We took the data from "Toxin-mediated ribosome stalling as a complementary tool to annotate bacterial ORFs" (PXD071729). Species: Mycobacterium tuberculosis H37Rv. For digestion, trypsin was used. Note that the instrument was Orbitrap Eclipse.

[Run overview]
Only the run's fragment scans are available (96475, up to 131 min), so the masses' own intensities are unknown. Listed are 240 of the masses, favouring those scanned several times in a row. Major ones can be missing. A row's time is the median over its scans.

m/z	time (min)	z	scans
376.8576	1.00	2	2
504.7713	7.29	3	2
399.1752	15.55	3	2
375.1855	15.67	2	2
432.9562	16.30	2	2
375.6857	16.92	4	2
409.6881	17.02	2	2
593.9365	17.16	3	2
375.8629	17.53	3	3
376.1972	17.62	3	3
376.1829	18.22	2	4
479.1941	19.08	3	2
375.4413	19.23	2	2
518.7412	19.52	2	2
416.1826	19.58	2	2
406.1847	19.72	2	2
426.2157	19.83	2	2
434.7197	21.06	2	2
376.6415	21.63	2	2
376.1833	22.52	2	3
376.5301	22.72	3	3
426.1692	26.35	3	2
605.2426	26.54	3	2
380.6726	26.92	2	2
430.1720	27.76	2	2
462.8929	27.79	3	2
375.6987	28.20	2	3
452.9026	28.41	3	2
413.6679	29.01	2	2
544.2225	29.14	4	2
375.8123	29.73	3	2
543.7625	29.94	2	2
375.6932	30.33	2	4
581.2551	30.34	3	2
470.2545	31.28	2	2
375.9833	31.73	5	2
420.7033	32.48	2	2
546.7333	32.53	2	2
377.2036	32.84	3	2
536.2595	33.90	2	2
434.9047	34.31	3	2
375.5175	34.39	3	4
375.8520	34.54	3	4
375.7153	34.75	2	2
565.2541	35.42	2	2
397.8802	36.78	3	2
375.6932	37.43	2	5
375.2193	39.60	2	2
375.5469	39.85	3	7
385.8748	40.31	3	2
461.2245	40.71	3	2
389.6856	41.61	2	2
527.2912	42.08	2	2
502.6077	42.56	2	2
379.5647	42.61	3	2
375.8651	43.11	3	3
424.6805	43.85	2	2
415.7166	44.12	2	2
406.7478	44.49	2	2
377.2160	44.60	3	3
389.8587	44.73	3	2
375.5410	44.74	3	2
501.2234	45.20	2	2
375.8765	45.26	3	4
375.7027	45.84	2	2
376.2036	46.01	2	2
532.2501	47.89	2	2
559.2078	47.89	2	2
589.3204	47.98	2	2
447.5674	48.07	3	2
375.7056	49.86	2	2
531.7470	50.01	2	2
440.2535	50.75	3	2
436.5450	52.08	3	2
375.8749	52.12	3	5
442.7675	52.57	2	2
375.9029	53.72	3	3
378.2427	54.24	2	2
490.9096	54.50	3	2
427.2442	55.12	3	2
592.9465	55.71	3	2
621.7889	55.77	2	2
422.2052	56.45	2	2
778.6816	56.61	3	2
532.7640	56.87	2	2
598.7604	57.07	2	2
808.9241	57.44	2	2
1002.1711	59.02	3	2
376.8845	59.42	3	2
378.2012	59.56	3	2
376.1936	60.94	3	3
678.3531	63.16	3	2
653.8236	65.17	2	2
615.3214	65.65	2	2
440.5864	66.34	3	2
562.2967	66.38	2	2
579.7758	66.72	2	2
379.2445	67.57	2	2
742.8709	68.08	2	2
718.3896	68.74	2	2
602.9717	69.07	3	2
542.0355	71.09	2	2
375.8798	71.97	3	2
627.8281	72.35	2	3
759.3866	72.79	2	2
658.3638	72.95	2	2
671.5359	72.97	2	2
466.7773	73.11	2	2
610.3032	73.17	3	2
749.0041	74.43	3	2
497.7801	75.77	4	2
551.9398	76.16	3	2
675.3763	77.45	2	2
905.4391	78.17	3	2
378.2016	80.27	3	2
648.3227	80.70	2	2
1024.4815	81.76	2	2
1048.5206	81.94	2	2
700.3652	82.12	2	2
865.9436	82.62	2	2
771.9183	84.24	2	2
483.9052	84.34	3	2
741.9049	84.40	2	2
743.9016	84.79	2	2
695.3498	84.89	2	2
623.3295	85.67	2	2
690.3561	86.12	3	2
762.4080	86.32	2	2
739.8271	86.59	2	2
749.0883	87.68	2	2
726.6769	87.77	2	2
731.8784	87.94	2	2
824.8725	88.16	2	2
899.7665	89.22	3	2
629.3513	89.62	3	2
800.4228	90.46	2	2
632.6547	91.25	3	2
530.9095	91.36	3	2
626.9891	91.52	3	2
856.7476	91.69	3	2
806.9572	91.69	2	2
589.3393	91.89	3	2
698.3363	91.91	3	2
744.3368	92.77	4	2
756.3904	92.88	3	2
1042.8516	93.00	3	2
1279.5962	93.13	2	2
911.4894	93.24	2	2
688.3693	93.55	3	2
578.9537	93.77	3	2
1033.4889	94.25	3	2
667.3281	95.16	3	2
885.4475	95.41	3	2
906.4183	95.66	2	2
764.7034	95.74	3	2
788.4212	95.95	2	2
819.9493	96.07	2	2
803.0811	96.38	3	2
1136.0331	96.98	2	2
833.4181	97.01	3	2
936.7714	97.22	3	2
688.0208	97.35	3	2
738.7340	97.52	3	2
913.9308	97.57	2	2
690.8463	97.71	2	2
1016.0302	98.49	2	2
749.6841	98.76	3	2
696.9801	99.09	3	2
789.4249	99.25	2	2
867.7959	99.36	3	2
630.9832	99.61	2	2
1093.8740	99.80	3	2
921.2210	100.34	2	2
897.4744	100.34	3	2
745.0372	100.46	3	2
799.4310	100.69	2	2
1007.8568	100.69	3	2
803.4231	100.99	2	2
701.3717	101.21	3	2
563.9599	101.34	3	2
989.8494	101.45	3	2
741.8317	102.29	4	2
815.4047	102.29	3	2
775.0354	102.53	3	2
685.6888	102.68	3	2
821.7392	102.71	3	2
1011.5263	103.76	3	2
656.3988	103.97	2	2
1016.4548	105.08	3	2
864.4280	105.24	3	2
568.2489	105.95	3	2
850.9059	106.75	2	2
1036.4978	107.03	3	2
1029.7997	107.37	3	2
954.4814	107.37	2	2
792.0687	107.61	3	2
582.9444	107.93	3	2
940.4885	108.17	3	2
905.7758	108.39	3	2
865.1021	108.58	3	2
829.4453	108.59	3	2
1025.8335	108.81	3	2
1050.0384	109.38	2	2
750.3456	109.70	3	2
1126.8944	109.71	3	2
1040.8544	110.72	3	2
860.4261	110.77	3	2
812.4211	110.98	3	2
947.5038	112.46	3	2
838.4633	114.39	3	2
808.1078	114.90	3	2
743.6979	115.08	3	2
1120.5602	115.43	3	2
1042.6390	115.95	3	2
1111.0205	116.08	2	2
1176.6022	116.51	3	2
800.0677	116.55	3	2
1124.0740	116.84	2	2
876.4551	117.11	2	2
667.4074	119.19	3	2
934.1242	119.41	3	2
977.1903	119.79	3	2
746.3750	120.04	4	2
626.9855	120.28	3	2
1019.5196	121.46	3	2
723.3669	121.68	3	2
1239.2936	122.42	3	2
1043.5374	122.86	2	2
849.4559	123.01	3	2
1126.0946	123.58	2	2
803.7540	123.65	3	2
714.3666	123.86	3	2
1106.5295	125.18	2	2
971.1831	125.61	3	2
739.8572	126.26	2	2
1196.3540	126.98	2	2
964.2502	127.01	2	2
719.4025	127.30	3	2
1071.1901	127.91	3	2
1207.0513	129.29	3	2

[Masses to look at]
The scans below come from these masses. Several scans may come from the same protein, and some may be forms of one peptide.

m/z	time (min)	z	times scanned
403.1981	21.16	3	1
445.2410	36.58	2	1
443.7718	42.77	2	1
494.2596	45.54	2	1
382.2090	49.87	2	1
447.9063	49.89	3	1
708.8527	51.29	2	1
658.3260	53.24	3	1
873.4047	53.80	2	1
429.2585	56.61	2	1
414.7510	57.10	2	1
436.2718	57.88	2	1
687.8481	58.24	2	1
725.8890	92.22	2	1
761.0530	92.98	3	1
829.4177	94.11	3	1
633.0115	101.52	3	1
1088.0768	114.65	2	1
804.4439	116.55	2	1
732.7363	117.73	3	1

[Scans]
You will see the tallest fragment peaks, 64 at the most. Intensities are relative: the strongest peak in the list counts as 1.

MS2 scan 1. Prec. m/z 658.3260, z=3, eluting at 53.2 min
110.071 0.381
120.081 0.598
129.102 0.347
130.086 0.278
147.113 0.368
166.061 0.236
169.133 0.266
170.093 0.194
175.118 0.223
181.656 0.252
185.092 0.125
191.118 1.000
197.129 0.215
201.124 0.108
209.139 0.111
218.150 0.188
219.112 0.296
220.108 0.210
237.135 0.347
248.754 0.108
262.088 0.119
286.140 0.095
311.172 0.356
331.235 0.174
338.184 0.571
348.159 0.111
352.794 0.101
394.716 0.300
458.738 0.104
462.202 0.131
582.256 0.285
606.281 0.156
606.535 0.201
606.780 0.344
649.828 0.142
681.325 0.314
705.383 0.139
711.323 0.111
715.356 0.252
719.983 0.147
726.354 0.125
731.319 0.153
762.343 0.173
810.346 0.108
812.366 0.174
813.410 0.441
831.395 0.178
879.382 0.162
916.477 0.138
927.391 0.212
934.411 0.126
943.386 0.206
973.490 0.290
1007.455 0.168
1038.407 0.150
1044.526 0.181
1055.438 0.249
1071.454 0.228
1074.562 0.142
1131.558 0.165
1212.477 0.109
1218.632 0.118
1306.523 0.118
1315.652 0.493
Interpretation: AFEPVNPSSAGPNSDEKVK
Chance of being right: 0.99
Ions assigned:
| m/z | ion |
|---|---|
| 147.11 | y1 |
| 705.38 | y6 |
| 916.48 | y8 |
| 458.74 | y8 2+ |
| 973.49 | y9 |
| 1044.53 | y10 |
| 1131.56 | y11 |
| 1315.65 | y13 |
| 715.36 | y14 2+ |
| 813.41 | y16 2+ |
| 219.11 | b2 |
| 348.16 | b3 |
| 129.10 | y1-H2O |
| 130.09 | y1-NH3 |
| 649.83 | y13-NH3 2+ |
| 191.12 | a2 |
| 311.17 | internal PVN |
| 120.08 | imm. F |

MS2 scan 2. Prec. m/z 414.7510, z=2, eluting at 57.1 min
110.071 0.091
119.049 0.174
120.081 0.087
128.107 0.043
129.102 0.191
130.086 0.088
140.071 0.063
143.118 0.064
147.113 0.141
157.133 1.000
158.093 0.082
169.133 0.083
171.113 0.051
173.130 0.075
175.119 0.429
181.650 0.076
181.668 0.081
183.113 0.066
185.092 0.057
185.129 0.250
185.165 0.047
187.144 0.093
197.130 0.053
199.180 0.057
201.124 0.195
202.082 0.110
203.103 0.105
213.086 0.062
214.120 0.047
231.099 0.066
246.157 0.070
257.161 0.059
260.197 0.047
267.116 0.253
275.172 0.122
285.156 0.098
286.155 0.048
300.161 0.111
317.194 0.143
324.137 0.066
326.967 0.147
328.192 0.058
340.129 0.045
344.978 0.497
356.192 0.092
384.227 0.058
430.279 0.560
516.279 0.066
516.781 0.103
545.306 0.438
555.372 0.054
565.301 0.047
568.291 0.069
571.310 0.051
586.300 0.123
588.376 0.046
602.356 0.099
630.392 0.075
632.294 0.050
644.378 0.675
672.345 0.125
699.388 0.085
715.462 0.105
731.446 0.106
Interpretation: AIVDIAAR
Chance of being right: 0.99
Ions assigned:
| m/z | ion |
|---|---|
| 175.12 | y1 |
| 246.16 | y2 |
| 317.19 | y3 |
| 430.28 | y4 |
| 545.31 | y5 |
| 644.38 | y6 |
| 185.13 | b2 |
| 158.09 | y1-NH3 |
| 157.13 | a2 |

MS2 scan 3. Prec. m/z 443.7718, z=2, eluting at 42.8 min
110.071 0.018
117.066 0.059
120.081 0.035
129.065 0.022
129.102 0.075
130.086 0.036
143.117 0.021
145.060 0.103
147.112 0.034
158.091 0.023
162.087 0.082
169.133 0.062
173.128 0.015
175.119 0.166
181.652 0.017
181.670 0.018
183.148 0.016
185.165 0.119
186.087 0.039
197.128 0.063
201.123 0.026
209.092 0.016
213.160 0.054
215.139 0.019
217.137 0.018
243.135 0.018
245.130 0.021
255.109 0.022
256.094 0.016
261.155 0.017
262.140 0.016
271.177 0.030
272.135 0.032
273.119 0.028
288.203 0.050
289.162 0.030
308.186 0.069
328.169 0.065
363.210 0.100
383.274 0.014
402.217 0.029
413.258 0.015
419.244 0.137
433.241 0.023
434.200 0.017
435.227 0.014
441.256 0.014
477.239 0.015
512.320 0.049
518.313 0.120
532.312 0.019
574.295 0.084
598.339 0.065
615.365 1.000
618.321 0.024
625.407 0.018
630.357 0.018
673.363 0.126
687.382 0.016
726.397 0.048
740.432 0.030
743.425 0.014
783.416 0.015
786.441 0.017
Interpretation: LRLELDK
Chance of being right: 0.90
Ions assigned:
| m/z | ion |
|---|---|
| 147.11 | y1 |
| 262.14 | y2 |
| 383.27 | b3 |
| 512.32 | b4 |
| 625.41 | b5 |
| 740.43 | b6 |
| 129.10 | y1-H2O |
| 130.09 | y1-NH3 |

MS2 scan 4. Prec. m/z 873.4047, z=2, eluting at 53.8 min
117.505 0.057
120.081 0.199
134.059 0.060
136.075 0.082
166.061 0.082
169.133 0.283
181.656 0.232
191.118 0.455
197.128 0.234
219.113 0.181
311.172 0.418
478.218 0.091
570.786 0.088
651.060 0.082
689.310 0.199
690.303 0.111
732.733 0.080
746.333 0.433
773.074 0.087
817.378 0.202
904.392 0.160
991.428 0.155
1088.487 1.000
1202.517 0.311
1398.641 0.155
Relative to scan 1, the neutral mass is about 227.16 Da lighter. Recurring here: scan 1's b2. Moved by the same mass: that scan's y6 to 478.22 (y4 here), y8 to 689.31 (y6 here), y9 to 746.33 (y7 here), y10 to 817.38 (y8 here), y11 to 904.39 (y9 here).
Interpretation: AFEPVNPSSAGPNSDEK
Chance of being right: 0.99
Ions assigned:
| m/z | ion |
|---|---|
| 478.22 | y4 |
| 689.31 | y6 |
| 746.33 | y7 |
| 817.38 | y8 |
| 904.39 | y9 |
| 991.43 | y10 |
| 1088.49 | y11 |
| 1202.52 | y12 |
| 1398.64 | y14 |
| 219.11 | b2 |
| 191.12 | a2 |
| 169.13 | internal PV-CO |
| 197.13 | internal PV |
| 311.17 | internal PVN |
| 120.08 | imm. F |

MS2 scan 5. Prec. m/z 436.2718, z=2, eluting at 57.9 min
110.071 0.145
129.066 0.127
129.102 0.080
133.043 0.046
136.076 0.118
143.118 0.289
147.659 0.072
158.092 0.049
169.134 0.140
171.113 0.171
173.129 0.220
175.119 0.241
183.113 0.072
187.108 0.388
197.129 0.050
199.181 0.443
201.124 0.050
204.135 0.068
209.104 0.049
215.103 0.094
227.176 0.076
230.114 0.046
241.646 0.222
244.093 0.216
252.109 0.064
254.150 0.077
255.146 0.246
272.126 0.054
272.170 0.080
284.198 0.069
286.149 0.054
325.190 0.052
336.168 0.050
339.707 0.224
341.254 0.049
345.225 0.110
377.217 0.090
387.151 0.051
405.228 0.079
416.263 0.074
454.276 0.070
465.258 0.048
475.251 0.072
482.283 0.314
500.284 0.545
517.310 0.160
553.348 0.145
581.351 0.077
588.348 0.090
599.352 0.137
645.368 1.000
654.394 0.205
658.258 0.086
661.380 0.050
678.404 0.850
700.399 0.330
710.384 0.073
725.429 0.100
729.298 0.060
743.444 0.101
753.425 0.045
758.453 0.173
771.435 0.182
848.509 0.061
Interpretation: LLGATIAGR
Chance of being right: 0.99
Ions assigned:
| m/z | ion |
|---|---|
| 175.12 | y1 |
| 416.26 | y4 |
| 517.31 | y5 |
| 588.35 | y6 |
| 645.37 | y7 |
| 758.45 | y8 |
| 227.18 | b2 |
| 284.20 | b3 |
| 158.09 | y1-NH3 |
| 286.15 | y3-NH3 |
| 500.28 | y5-NH3 |
| 199.18 | a2 |
| 230.11 | internal GAT |
Likely also present: GADVDGIPVHAVR, charge 3, m/z 435.90; its peaks: b2 129.07, b3 244.09, y3 345.23, y4 482.28, y5 581.35, y6 678.40, y8 848.51

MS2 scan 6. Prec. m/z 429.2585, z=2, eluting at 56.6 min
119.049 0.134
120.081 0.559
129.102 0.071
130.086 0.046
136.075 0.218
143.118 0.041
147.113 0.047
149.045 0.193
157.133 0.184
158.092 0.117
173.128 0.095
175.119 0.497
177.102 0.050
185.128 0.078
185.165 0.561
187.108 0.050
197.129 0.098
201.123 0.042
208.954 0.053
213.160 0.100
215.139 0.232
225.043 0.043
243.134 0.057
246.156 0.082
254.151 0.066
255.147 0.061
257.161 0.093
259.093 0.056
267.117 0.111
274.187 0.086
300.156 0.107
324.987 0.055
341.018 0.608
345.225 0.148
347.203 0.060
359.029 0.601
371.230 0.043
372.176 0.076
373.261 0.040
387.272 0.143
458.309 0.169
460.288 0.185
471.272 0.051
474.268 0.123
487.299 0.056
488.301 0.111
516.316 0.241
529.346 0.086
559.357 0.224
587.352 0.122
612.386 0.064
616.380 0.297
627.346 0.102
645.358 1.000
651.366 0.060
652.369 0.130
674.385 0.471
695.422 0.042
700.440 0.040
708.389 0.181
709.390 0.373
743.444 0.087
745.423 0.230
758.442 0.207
Interpretation: VIEELVR
Chance of being right: 0.99
Ions assigned:
| m/z | ion |
|---|---|
| 175.12 | y1 |
| 274.19 | y2 |
| 387.27 | y3 |
| 516.32 | y4 |
| 645.36 | y5 |
| 758.44 | y6 |
| 213.16 | b2 |
| 158.09 | y1-NH3 |
| 257.16 | y2-NH3 |
| 627.35 | y5-H2O |
| 185.17 | a2 |
| 372.18 | internal IEE |
Likely also present: LADVLTAR, charge 2, m/z 429.76; its peaks: b2 185.13, y2 246.16, b3 300.16, y3 347.20, y4 460.29, y5 559.36, y6 674.39, y7 745.42

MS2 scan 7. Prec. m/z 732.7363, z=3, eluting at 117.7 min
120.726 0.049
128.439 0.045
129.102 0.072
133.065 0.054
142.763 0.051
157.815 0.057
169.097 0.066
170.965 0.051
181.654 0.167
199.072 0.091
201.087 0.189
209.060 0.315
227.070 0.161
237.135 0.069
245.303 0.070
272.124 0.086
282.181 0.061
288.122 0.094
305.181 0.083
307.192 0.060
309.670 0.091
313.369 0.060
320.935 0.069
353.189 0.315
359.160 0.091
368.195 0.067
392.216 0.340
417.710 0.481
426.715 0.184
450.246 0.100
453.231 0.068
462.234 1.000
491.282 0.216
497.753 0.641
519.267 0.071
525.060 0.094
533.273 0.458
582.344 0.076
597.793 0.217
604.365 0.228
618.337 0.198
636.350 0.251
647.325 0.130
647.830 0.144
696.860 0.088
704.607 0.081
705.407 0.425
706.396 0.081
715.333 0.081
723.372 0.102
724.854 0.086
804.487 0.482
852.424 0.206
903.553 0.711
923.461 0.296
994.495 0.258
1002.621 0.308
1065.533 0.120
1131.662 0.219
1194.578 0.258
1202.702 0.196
Interpretation: HVAAASVSEAAAEVVVTLVSASK
Chance of being right: 0.99
Ions assigned:
| m/z | ion |
|---|---|
| 305.18 | y3 |
| 392.22 | y4 |
| 491.28 | y5 |
| 604.37 | y6 |
| 705.41 | y7 |
| 804.49 | y8 |
| 903.55 | y9 |
| 1002.62 | y10 |
| 1131.66 | y11 |
| 1202.70 | y12 |
| 237.14 | b2 |
| 450.25 | b5 |
| 636.35 | b7 |
| 723.37 | b8 |
| 852.42 | b9 |
| 426.72 | b9 2+ |
| 923.46 | b10 |
| 462.23 | b10 2+ |
| 994.50 | b11 |
| 497.75 | b11 2+ |
| 1065.53 | b12 |
| 533.27 | b12 2+ |
| 1194.58 | b13 |
| 597.79 | b13 2+ |
| 647.33 | b14 2+ |
| 696.86 | b15 2+ |
| 129.10 | y1-H2O |
| 519.27 | b6-H2O |
| 618.34 | b7-H2O |
| 309.67 | b7-H2O 2+ |
| 353.19 | b8-H2O 2+ |
| 417.71 | b9-H2O 2+ |
| 453.23 | b10-H2O 2+ |
| 201.09 | internal EA |
| 272.12 | internal EAA |
| 288.12 | internal SEA |
| 359.16 | internal SEAA |
| 647.83 | b14 2+ isotope |

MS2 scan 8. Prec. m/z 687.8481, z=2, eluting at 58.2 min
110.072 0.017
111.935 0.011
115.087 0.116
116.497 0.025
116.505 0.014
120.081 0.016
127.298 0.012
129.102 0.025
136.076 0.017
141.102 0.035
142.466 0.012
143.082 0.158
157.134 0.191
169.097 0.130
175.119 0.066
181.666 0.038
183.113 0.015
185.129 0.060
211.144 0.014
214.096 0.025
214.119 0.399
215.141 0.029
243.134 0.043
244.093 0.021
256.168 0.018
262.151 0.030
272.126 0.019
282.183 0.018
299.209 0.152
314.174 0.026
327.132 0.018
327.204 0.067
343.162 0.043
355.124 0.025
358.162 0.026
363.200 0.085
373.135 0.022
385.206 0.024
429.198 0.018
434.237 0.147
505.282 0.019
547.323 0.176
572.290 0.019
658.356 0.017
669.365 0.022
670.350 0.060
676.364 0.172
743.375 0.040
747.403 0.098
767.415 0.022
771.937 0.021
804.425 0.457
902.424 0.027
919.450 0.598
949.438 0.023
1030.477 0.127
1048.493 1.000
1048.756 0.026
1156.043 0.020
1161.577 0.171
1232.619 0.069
Interpretation: AAAIEDGAELATSR
Chance of being right: 0.99
Ions assigned:
| m/z | ion |
|---|---|
| 175.12 | y1 |
| 262.15 | y2 |
| 363.20 | y3 |
| 434.24 | y4 |
| 547.32 | y5 |
| 676.36 | y6 |
| 747.40 | y7 |
| 804.43 | y8 |
| 919.45 | y9 |
| 1048.49 | y10 |
| 1161.58 | y11 |
| 1232.62 | y12 |
| 143.08 | b2 |
| 214.12 | b3 |
| 327.20 | b4 |
| 658.36 | y6-H2O |
| 902.42 | y9-NH3 |
| 1030.48 | y10-H2O |
| 572.29 | y11-H2O 2+ |
| 115.09 | a2 |
| 299.21 | a4 |
| 157.13 | internal AI-CO |
| 185.13 | internal AI |
| 215.14 | internal IE-CO |
| 243.13 | internal IE |
| 244.09 | internal DGA |
| 256.17 | internal AAI |
| 314.17 | internal AIE |
| 358.16 | internal IED |
| 373.14 | internal EDGA |
| 385.21 | internal AAIE |
| 429.20 | internal AIED |

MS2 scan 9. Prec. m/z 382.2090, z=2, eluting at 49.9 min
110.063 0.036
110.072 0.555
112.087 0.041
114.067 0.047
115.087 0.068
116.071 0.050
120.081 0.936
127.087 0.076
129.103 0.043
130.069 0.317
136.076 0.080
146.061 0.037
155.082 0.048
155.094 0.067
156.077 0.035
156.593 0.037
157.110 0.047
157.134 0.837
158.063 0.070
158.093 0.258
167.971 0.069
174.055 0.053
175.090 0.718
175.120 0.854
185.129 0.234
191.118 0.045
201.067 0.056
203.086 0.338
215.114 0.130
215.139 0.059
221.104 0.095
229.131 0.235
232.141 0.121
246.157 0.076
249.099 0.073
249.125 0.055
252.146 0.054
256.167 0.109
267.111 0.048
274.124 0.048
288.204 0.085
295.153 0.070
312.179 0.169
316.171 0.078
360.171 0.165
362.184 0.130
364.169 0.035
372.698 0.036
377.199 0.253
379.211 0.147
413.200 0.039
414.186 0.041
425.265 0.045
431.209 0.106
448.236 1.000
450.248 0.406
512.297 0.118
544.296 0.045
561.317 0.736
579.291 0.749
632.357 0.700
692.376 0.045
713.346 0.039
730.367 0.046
Interpretation: ALEAFGR
Chance of being right: 0.99
Ions assigned:
| m/z | ion |
|---|---|
| 175.12 | y1 |
| 232.14 | y2 |
| 379.21 | y3 |
| 450.25 | y4 |
| 579.29 | y5 |
| 692.38 | y6 |
| 185.13 | b2 |
| 157.11 | y1-H2O |
| 158.09 | y1-NH3 |
| 215.11 | y2-NH3 |
| 362.18 | y3-NH3 |
| 157.13 | a2 |
| 112.09 | imm. R-NH3 |
| 120.08 | imm. F |

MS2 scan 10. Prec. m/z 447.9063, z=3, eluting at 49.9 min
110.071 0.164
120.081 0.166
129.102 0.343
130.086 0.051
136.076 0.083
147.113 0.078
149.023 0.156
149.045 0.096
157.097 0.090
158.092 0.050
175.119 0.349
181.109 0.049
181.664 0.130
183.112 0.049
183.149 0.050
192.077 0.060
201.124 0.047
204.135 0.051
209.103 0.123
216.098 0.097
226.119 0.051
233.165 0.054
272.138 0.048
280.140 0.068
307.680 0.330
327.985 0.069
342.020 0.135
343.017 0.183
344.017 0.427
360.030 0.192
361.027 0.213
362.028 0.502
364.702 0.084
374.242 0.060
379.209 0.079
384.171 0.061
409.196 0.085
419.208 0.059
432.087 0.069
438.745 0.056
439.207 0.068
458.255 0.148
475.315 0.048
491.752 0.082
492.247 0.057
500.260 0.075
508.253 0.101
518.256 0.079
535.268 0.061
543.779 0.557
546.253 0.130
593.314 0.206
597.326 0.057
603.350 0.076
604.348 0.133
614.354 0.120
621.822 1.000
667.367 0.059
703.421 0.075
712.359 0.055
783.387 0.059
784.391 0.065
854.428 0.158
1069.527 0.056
Interpretation: VGVSQAADRPWR
Chance of being right: 0.99
Ions assigned:
| m/z | ion |
|---|---|
| 175.12 | y1 |
| 458.26 | y3 |
| 614.35 | y4 |
| 307.68 | y4 2+ |
| 500.26 | y8 2+ |
| 543.78 | y9 2+ |
| 593.31 | y10 2+ |
| 621.82 | y11 2+ |
| 157.10 | b2 |
| 158.09 | y1-NH3 |
| 597.33 | y4-NH3 |
| 712.36 | y5-NH3 |
| 783.39 | y6-NH3 |
| 854.43 | y7-NH3 |
| 491.75 | y8-NH3 2+ |
| 1069.53 | y9-NH3 |
| 535.27 | y9-NH3 2+ |
| 129.10 | a2 |
| 216.10 | internal SQ |
| 272.14 | internal DR |

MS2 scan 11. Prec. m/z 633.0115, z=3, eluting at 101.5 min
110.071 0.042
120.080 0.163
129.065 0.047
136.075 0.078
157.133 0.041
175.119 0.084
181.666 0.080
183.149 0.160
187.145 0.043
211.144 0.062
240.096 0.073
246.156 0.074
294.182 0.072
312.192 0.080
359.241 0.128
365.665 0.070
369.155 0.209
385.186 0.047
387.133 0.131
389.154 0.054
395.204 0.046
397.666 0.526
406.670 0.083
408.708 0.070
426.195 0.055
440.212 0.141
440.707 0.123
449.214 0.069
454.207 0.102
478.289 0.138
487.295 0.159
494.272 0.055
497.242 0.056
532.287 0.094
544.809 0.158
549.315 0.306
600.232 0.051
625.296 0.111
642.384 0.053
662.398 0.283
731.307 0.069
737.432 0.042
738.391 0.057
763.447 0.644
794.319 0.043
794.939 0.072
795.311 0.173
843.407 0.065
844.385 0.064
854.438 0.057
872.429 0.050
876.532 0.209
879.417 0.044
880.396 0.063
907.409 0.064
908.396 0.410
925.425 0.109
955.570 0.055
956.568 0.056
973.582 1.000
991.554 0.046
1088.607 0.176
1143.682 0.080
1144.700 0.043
Interpretation: NPDVAQLAPGFNLVNISK
Chance of being right: 0.90
Ions assigned:
| m/z | ion |
|---|---|
| 991.55 | y9 |
| 1088.61 | y10 |
| 544.81 | y10 2+ |
| 426.20 | b4 |
| 497.24 | b5 |
| 625.30 | b6 |
| 738.39 | b7 |
| 120.08 | imm. F |

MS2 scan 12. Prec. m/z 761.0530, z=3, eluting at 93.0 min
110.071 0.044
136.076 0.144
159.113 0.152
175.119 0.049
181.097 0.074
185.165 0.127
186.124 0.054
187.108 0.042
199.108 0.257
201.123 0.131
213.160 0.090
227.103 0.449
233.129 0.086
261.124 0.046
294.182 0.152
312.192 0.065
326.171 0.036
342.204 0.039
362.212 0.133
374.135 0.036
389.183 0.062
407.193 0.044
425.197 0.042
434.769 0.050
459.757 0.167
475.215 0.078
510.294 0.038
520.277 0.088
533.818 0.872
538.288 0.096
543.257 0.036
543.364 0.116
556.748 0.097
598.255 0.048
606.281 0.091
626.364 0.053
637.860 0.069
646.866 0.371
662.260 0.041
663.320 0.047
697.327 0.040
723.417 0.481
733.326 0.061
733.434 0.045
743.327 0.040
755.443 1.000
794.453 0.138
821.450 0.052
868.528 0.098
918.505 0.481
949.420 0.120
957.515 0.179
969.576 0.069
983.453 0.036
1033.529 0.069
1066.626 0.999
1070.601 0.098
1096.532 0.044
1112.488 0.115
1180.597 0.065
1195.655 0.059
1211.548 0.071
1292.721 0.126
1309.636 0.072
Interpretation: SHAEPPC[+57.0215]LGYVLYAPPSAVPR
Chance of being right: 0.90
Ions assigned:
| m/z | ion |
|---|---|
| 175.12 | y1 |
| 186.12 | y3 2+ |
| 626.36 | y6 |
| 723.42 | y7 |
| 362.21 | y7 2+ |
| 794.45 | y8 |
| 957.52 | y9 |
| 1070.60 | y10 |
| 949.42 | b9 |
| 475.22 | b9 2+ |
| 1112.49 | b10 |
| 556.75 | b10 2+ |
| 1211.55 | b11 |
| 606.28 | b11 2+ |
| 110.07 | imm. H |
| 136.08 | imm. Y |
Likely also present: VIEFDPPTTLAYR, charge 2, m/z 761.40; its peaks: b2 213.16, b3 342.20, y7 821.45, y8 918.51, y9 1033.53, y10 1180.60, y11 1309.64

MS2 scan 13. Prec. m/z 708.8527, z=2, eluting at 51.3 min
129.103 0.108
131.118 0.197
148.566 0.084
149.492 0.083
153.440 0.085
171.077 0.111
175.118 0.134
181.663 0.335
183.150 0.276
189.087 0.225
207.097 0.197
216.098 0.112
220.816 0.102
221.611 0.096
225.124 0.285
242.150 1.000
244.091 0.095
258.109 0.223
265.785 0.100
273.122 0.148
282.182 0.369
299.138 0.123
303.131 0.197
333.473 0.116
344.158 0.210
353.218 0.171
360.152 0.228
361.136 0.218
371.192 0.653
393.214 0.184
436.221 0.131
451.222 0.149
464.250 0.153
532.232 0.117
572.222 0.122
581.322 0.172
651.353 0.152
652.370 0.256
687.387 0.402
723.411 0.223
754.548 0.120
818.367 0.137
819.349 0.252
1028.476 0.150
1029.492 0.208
Interpretation: LQEPIAAGSTAGNTS
Chance of being right: 0.90
Ions assigned:
| m/z | ion |
|---|---|
| 207.10 | y2 |
| 242.15 | b2 |
| 371.19 | b3 |
| 581.32 | b5 |
| 652.37 | b6 |
| 723.41 | b7 |
| 189.09 | y2-H2O |
| 303.13 | y3-H2O |
| 360.15 | y4-H2O |
| 361.14 | y4-NH3 |
| 532.23 | y6-H2O |
| 818.37 | y10-H2O |
| 819.35 | y10-NH3 |
| 1029.49 | y12-NH3 |
| 225.12 | b2-NH3 |
| 451.22 | b4-NH3 |
| 216.10 | internal NT |
| 258.11 | internal QE |
| 273.12 | internal GNT |
| 282.18 | internal PIA |
| 344.16 | internal TAGN |
| 353.22 | internal PIAA |

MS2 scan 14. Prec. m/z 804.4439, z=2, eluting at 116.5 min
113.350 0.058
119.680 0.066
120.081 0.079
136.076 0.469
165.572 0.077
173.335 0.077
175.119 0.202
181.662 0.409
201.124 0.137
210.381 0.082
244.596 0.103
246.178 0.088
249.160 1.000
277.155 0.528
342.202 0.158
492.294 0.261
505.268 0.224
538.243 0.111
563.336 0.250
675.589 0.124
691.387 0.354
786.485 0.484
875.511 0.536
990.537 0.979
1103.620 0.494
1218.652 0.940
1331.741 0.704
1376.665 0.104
Interpretation: YLLDLDALQAAFVR
Chance of being right: 0.99
Ions assigned:
| m/z | ion |
|---|---|
| 175.12 | y1 |
| 492.29 | y4 |
| 563.34 | y5 |
| 691.39 | y6 |
| 875.51 | y8 |
| 990.54 | y9 |
| 1103.62 | y10 |
| 1218.65 | y11 |
| 1331.74 | y12 |
| 277.16 | b2 |
| 505.27 | b4 |
| 249.16 | a2 |
| 342.20 | internal LLD |
| 120.08 | imm. F |
| 136.08 | imm. Y |

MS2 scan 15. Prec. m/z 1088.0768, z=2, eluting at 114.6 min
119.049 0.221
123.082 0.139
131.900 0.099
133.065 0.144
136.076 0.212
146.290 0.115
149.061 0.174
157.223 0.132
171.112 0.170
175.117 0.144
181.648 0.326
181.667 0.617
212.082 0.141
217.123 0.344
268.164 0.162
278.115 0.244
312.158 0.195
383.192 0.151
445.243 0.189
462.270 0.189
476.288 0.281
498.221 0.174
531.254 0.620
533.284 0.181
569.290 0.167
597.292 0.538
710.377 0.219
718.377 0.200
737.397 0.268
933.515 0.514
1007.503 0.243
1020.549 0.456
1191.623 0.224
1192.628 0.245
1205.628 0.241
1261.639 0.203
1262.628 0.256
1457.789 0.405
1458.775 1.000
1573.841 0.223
Interpretation: LGYGLVDPVAALTFNIPSGDR
Chance of being right: 0.90
Ions assigned:
| m/z | ion |
|---|---|
| 175.12 | y1 |
| 531.25 | y5 |
| 1261.64 | y12 |
| 1457.79 | y14 |
| 171.11 | b2 |
| 718.38 | b7 |
| 136.08 | imm. Y |

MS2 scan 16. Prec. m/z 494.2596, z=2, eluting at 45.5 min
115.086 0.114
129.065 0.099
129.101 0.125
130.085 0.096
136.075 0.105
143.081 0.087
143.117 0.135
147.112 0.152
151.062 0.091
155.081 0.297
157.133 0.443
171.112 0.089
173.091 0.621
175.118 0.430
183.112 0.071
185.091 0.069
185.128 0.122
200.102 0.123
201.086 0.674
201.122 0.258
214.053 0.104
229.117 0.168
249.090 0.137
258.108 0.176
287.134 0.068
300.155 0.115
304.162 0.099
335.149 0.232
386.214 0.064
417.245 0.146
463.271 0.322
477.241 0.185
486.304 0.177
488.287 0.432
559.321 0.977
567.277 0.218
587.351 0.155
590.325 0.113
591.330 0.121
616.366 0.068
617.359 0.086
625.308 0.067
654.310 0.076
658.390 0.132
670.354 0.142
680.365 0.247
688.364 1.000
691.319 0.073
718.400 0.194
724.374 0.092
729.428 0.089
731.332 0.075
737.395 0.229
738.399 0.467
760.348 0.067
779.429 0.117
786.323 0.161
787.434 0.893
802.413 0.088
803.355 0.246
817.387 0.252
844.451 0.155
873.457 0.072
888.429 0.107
Interpretation: AEVEAALER
Chance of being right: 0.99
Ions assigned:
| m/z | ion |
|---|---|
| 175.12 | y1 |
| 304.16 | y2 |
| 417.25 | y3 |
| 488.29 | y4 |
| 559.32 | y5 |
| 688.36 | y6 |
| 787.43 | y7 |
| 201.09 | b2 |
| 300.16 | b3 |
| 287.13 | y2-NH3 |
| 670.35 | y6-H2O |
| 173.09 | a2 |
| 115.09 | internal AA-CO |
| 143.08 | internal AA |
| 157.13 | internal AL-CO |
| 185.13 | internal AL |
| 201.12 | internal EV-CO |
| 229.12 | internal EV |

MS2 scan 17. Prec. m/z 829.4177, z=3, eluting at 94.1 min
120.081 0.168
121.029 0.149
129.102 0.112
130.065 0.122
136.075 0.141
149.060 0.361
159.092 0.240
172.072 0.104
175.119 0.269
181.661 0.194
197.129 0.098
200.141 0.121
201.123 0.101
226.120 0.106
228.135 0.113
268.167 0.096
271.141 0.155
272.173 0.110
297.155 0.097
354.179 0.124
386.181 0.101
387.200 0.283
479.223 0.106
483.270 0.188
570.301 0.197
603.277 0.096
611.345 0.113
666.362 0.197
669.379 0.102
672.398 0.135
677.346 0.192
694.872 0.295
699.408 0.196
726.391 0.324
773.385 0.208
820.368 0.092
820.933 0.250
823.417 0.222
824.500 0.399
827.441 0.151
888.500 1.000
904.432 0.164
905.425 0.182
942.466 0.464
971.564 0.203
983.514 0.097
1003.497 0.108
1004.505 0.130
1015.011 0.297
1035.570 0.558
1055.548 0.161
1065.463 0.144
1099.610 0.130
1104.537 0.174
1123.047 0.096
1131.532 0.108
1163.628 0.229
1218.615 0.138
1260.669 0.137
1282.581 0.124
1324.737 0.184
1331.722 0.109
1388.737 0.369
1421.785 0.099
Interpretation: AWQYSTGN[+0.9840]GVPVAVIDTGVSPNPR
Chance of being right: 0.90
Ions assigned:
| m/z | ion |
|---|---|
| 175.12 | y1 |
| 272.17 | y2 |
| 483.27 | y4 |
| 570.30 | y5 |
| 669.38 | y6 |
| 726.39 | y7 |
| 827.44 | y8 |
| 942.47 | y9 |
| 1055.55 | y10 |
| 1324.74 | y13 |
| 1421.79 | y14 |
| 386.18 | b3 |
| 1065.46 | b10 |
| 823.42 | parent-H2O 3+ |
| 268.17 | internal PVA |
| 136.08 | imm. Y |
| 159.09 | imm. W |

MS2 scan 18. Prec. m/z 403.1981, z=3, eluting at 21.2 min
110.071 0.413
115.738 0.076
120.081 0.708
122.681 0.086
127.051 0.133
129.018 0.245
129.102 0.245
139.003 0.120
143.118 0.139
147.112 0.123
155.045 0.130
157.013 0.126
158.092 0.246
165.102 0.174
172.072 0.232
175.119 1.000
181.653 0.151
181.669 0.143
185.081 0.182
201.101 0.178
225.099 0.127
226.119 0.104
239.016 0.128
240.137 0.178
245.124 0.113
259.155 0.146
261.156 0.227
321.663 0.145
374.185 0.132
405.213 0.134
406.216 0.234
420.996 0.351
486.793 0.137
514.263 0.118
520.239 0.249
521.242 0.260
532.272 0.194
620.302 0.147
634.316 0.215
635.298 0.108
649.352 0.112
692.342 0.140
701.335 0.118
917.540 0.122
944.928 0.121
Interpretation: unknown

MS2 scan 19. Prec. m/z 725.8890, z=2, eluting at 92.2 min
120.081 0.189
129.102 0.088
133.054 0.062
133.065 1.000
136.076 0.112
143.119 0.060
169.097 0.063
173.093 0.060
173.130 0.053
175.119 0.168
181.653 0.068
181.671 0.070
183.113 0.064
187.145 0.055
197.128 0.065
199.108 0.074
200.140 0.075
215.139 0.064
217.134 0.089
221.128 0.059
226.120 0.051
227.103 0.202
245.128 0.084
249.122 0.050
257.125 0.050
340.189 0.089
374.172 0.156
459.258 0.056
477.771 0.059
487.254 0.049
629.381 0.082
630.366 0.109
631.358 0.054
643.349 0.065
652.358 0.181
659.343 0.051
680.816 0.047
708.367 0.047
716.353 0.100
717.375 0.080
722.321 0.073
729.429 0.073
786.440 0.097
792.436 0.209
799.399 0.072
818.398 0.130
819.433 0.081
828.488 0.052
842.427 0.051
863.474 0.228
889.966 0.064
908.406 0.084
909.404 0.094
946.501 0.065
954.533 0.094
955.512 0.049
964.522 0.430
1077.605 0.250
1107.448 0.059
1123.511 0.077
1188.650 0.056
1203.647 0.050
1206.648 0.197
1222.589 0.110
Interpretation: FPELTAYQVINR
Chance of being right: 0.99
Ions assigned:
| m/z | ion |
|---|---|
| 175.12 | y1 |
| 792.44 | y6 |
| 863.47 | y7 |
| 964.52 | y8 |
| 1077.61 | y9 |
| 1206.65 | y10 |
| 652.36 | y11 2+ |
| 245.13 | b2 |
| 374.17 | b3 |
| 487.25 | b4 |
| 659.34 | b6 |
| 643.35 | y11-H2O 2+ |
| 217.13 | a2 |
| 459.26 | a4 |
| 717.38 | parent-NH3 2+ |
| 340.19 | internal PEL |
| 120.08 | imm. F |
| 136.08 | imm. Y |

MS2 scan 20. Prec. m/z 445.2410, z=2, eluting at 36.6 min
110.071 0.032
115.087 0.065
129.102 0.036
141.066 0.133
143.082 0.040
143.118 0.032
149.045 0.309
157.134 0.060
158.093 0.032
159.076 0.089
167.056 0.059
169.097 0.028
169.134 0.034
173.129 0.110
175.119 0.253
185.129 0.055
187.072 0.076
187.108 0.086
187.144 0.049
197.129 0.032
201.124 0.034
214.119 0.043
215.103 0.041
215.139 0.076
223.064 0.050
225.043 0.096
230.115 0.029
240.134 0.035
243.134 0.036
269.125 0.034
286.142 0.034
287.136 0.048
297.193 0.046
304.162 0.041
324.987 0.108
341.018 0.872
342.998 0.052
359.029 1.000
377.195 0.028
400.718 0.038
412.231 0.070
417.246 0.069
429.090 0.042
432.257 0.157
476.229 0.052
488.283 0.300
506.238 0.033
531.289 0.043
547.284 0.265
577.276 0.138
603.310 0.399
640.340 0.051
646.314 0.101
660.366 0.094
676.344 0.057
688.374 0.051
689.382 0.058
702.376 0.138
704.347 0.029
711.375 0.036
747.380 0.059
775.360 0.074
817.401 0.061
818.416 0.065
Interpretation: AGTLDSVAR
Chance of being right: 0.90
Ions assigned:
| m/z | ion |
|---|---|
| 175.12 | y1 |
| 432.26 | y4 |
| 547.28 | y5 |
| 660.37 | y6 |
| 230.12 | b3 |
| 158.09 | y1-NH3 |
| 400.72 | y8-H2O 2+ |
Likely also present: ADVDAIER, charge 2, m/z 444.73; its peaks: b2 187.07, b3 286.14, y2 304.16, y3 417.25, y4 488.28, y5 603.31, y6 702.38, y7 817.40

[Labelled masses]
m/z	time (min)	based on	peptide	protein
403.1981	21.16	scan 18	no label	-
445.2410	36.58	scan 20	AGTLDSVAR	mycP2
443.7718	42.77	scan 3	LRLELDK	Acetyltransferase (O53594)
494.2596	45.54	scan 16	AEVEAALER	Acetyltransferase (O53594)
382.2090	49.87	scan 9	ALEAFGR	Acetyltransferase (O53594)
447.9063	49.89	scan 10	VGVSQAADRPWR	Rv1688
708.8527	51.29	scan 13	LQEPIAAGSTAGNTS	Acetyltransferase (O53594)
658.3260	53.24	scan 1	AFEPVNPSSAGPNSDEKVK	mycP2
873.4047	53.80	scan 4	AFEPVNPSSAGPNSDEK	mycP2
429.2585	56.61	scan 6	VIEELVR	Acetyltransferase (O53594)
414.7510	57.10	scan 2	AIVDIAAR	cysteine-S-conjugate beta-lyase (O53620)
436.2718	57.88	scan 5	LLGATIAGR	Rv1688
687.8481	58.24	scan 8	AAAIEDGAELATSR	Rv1688
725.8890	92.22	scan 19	FPELTAYQVINR	mycP2
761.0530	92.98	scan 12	SHAEPPC[+57.0215]LGYVLYAPPSAVPR	Acetyltransferase (O53594)
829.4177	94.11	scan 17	AWQYSTGN[+0.9840]GVPVAVIDTGVSPNPR	mycP2
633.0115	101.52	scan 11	NPDVAQLAPGFNLVNISK	mycP2
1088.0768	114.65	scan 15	LGYGLVDPVAALTFNIPSGDR	mycP2
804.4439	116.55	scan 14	YLLDLDALQAAFVR	cysteine-S-conjugate beta-lyase (O53620)
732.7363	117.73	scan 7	HVAAASVSEAAAEVVVTLVSASK	cysteine-S-conjugate beta-lyase (O53620)

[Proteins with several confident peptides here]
- Scans 1, 4, 11, 15, 17, 19 and 20: 7 peptides of Mycosin-2 (mycP2, O05458). These scans cover residues 70-111, 255-282, 452-463 and 479-499 of its 550 residues.
- Scans 2, 7 and 14: 3 peptides of cysteine-S-conjugate beta-lyase (Rv0075, O53620). These scans cover residues 147-160, 185-192 and 212-234 of its 390 residues.
- Scans 3, 6, 9, 12, 13 and 16: 6 peptides of Acetyltransferase (Rv3916c, O53594). These scans cover residues 72-92, 130-136, 141-147, 203-209, 215-223 and 230-244 of its 244 residues.
- Scans 5, 8 and 10: 3 peptides of Putative 3-methyladenine DNA glycosylase (Rv1688, P9WJP7). These scans cover residues 17-25, 99-112 and 167-178 of its 203 residues.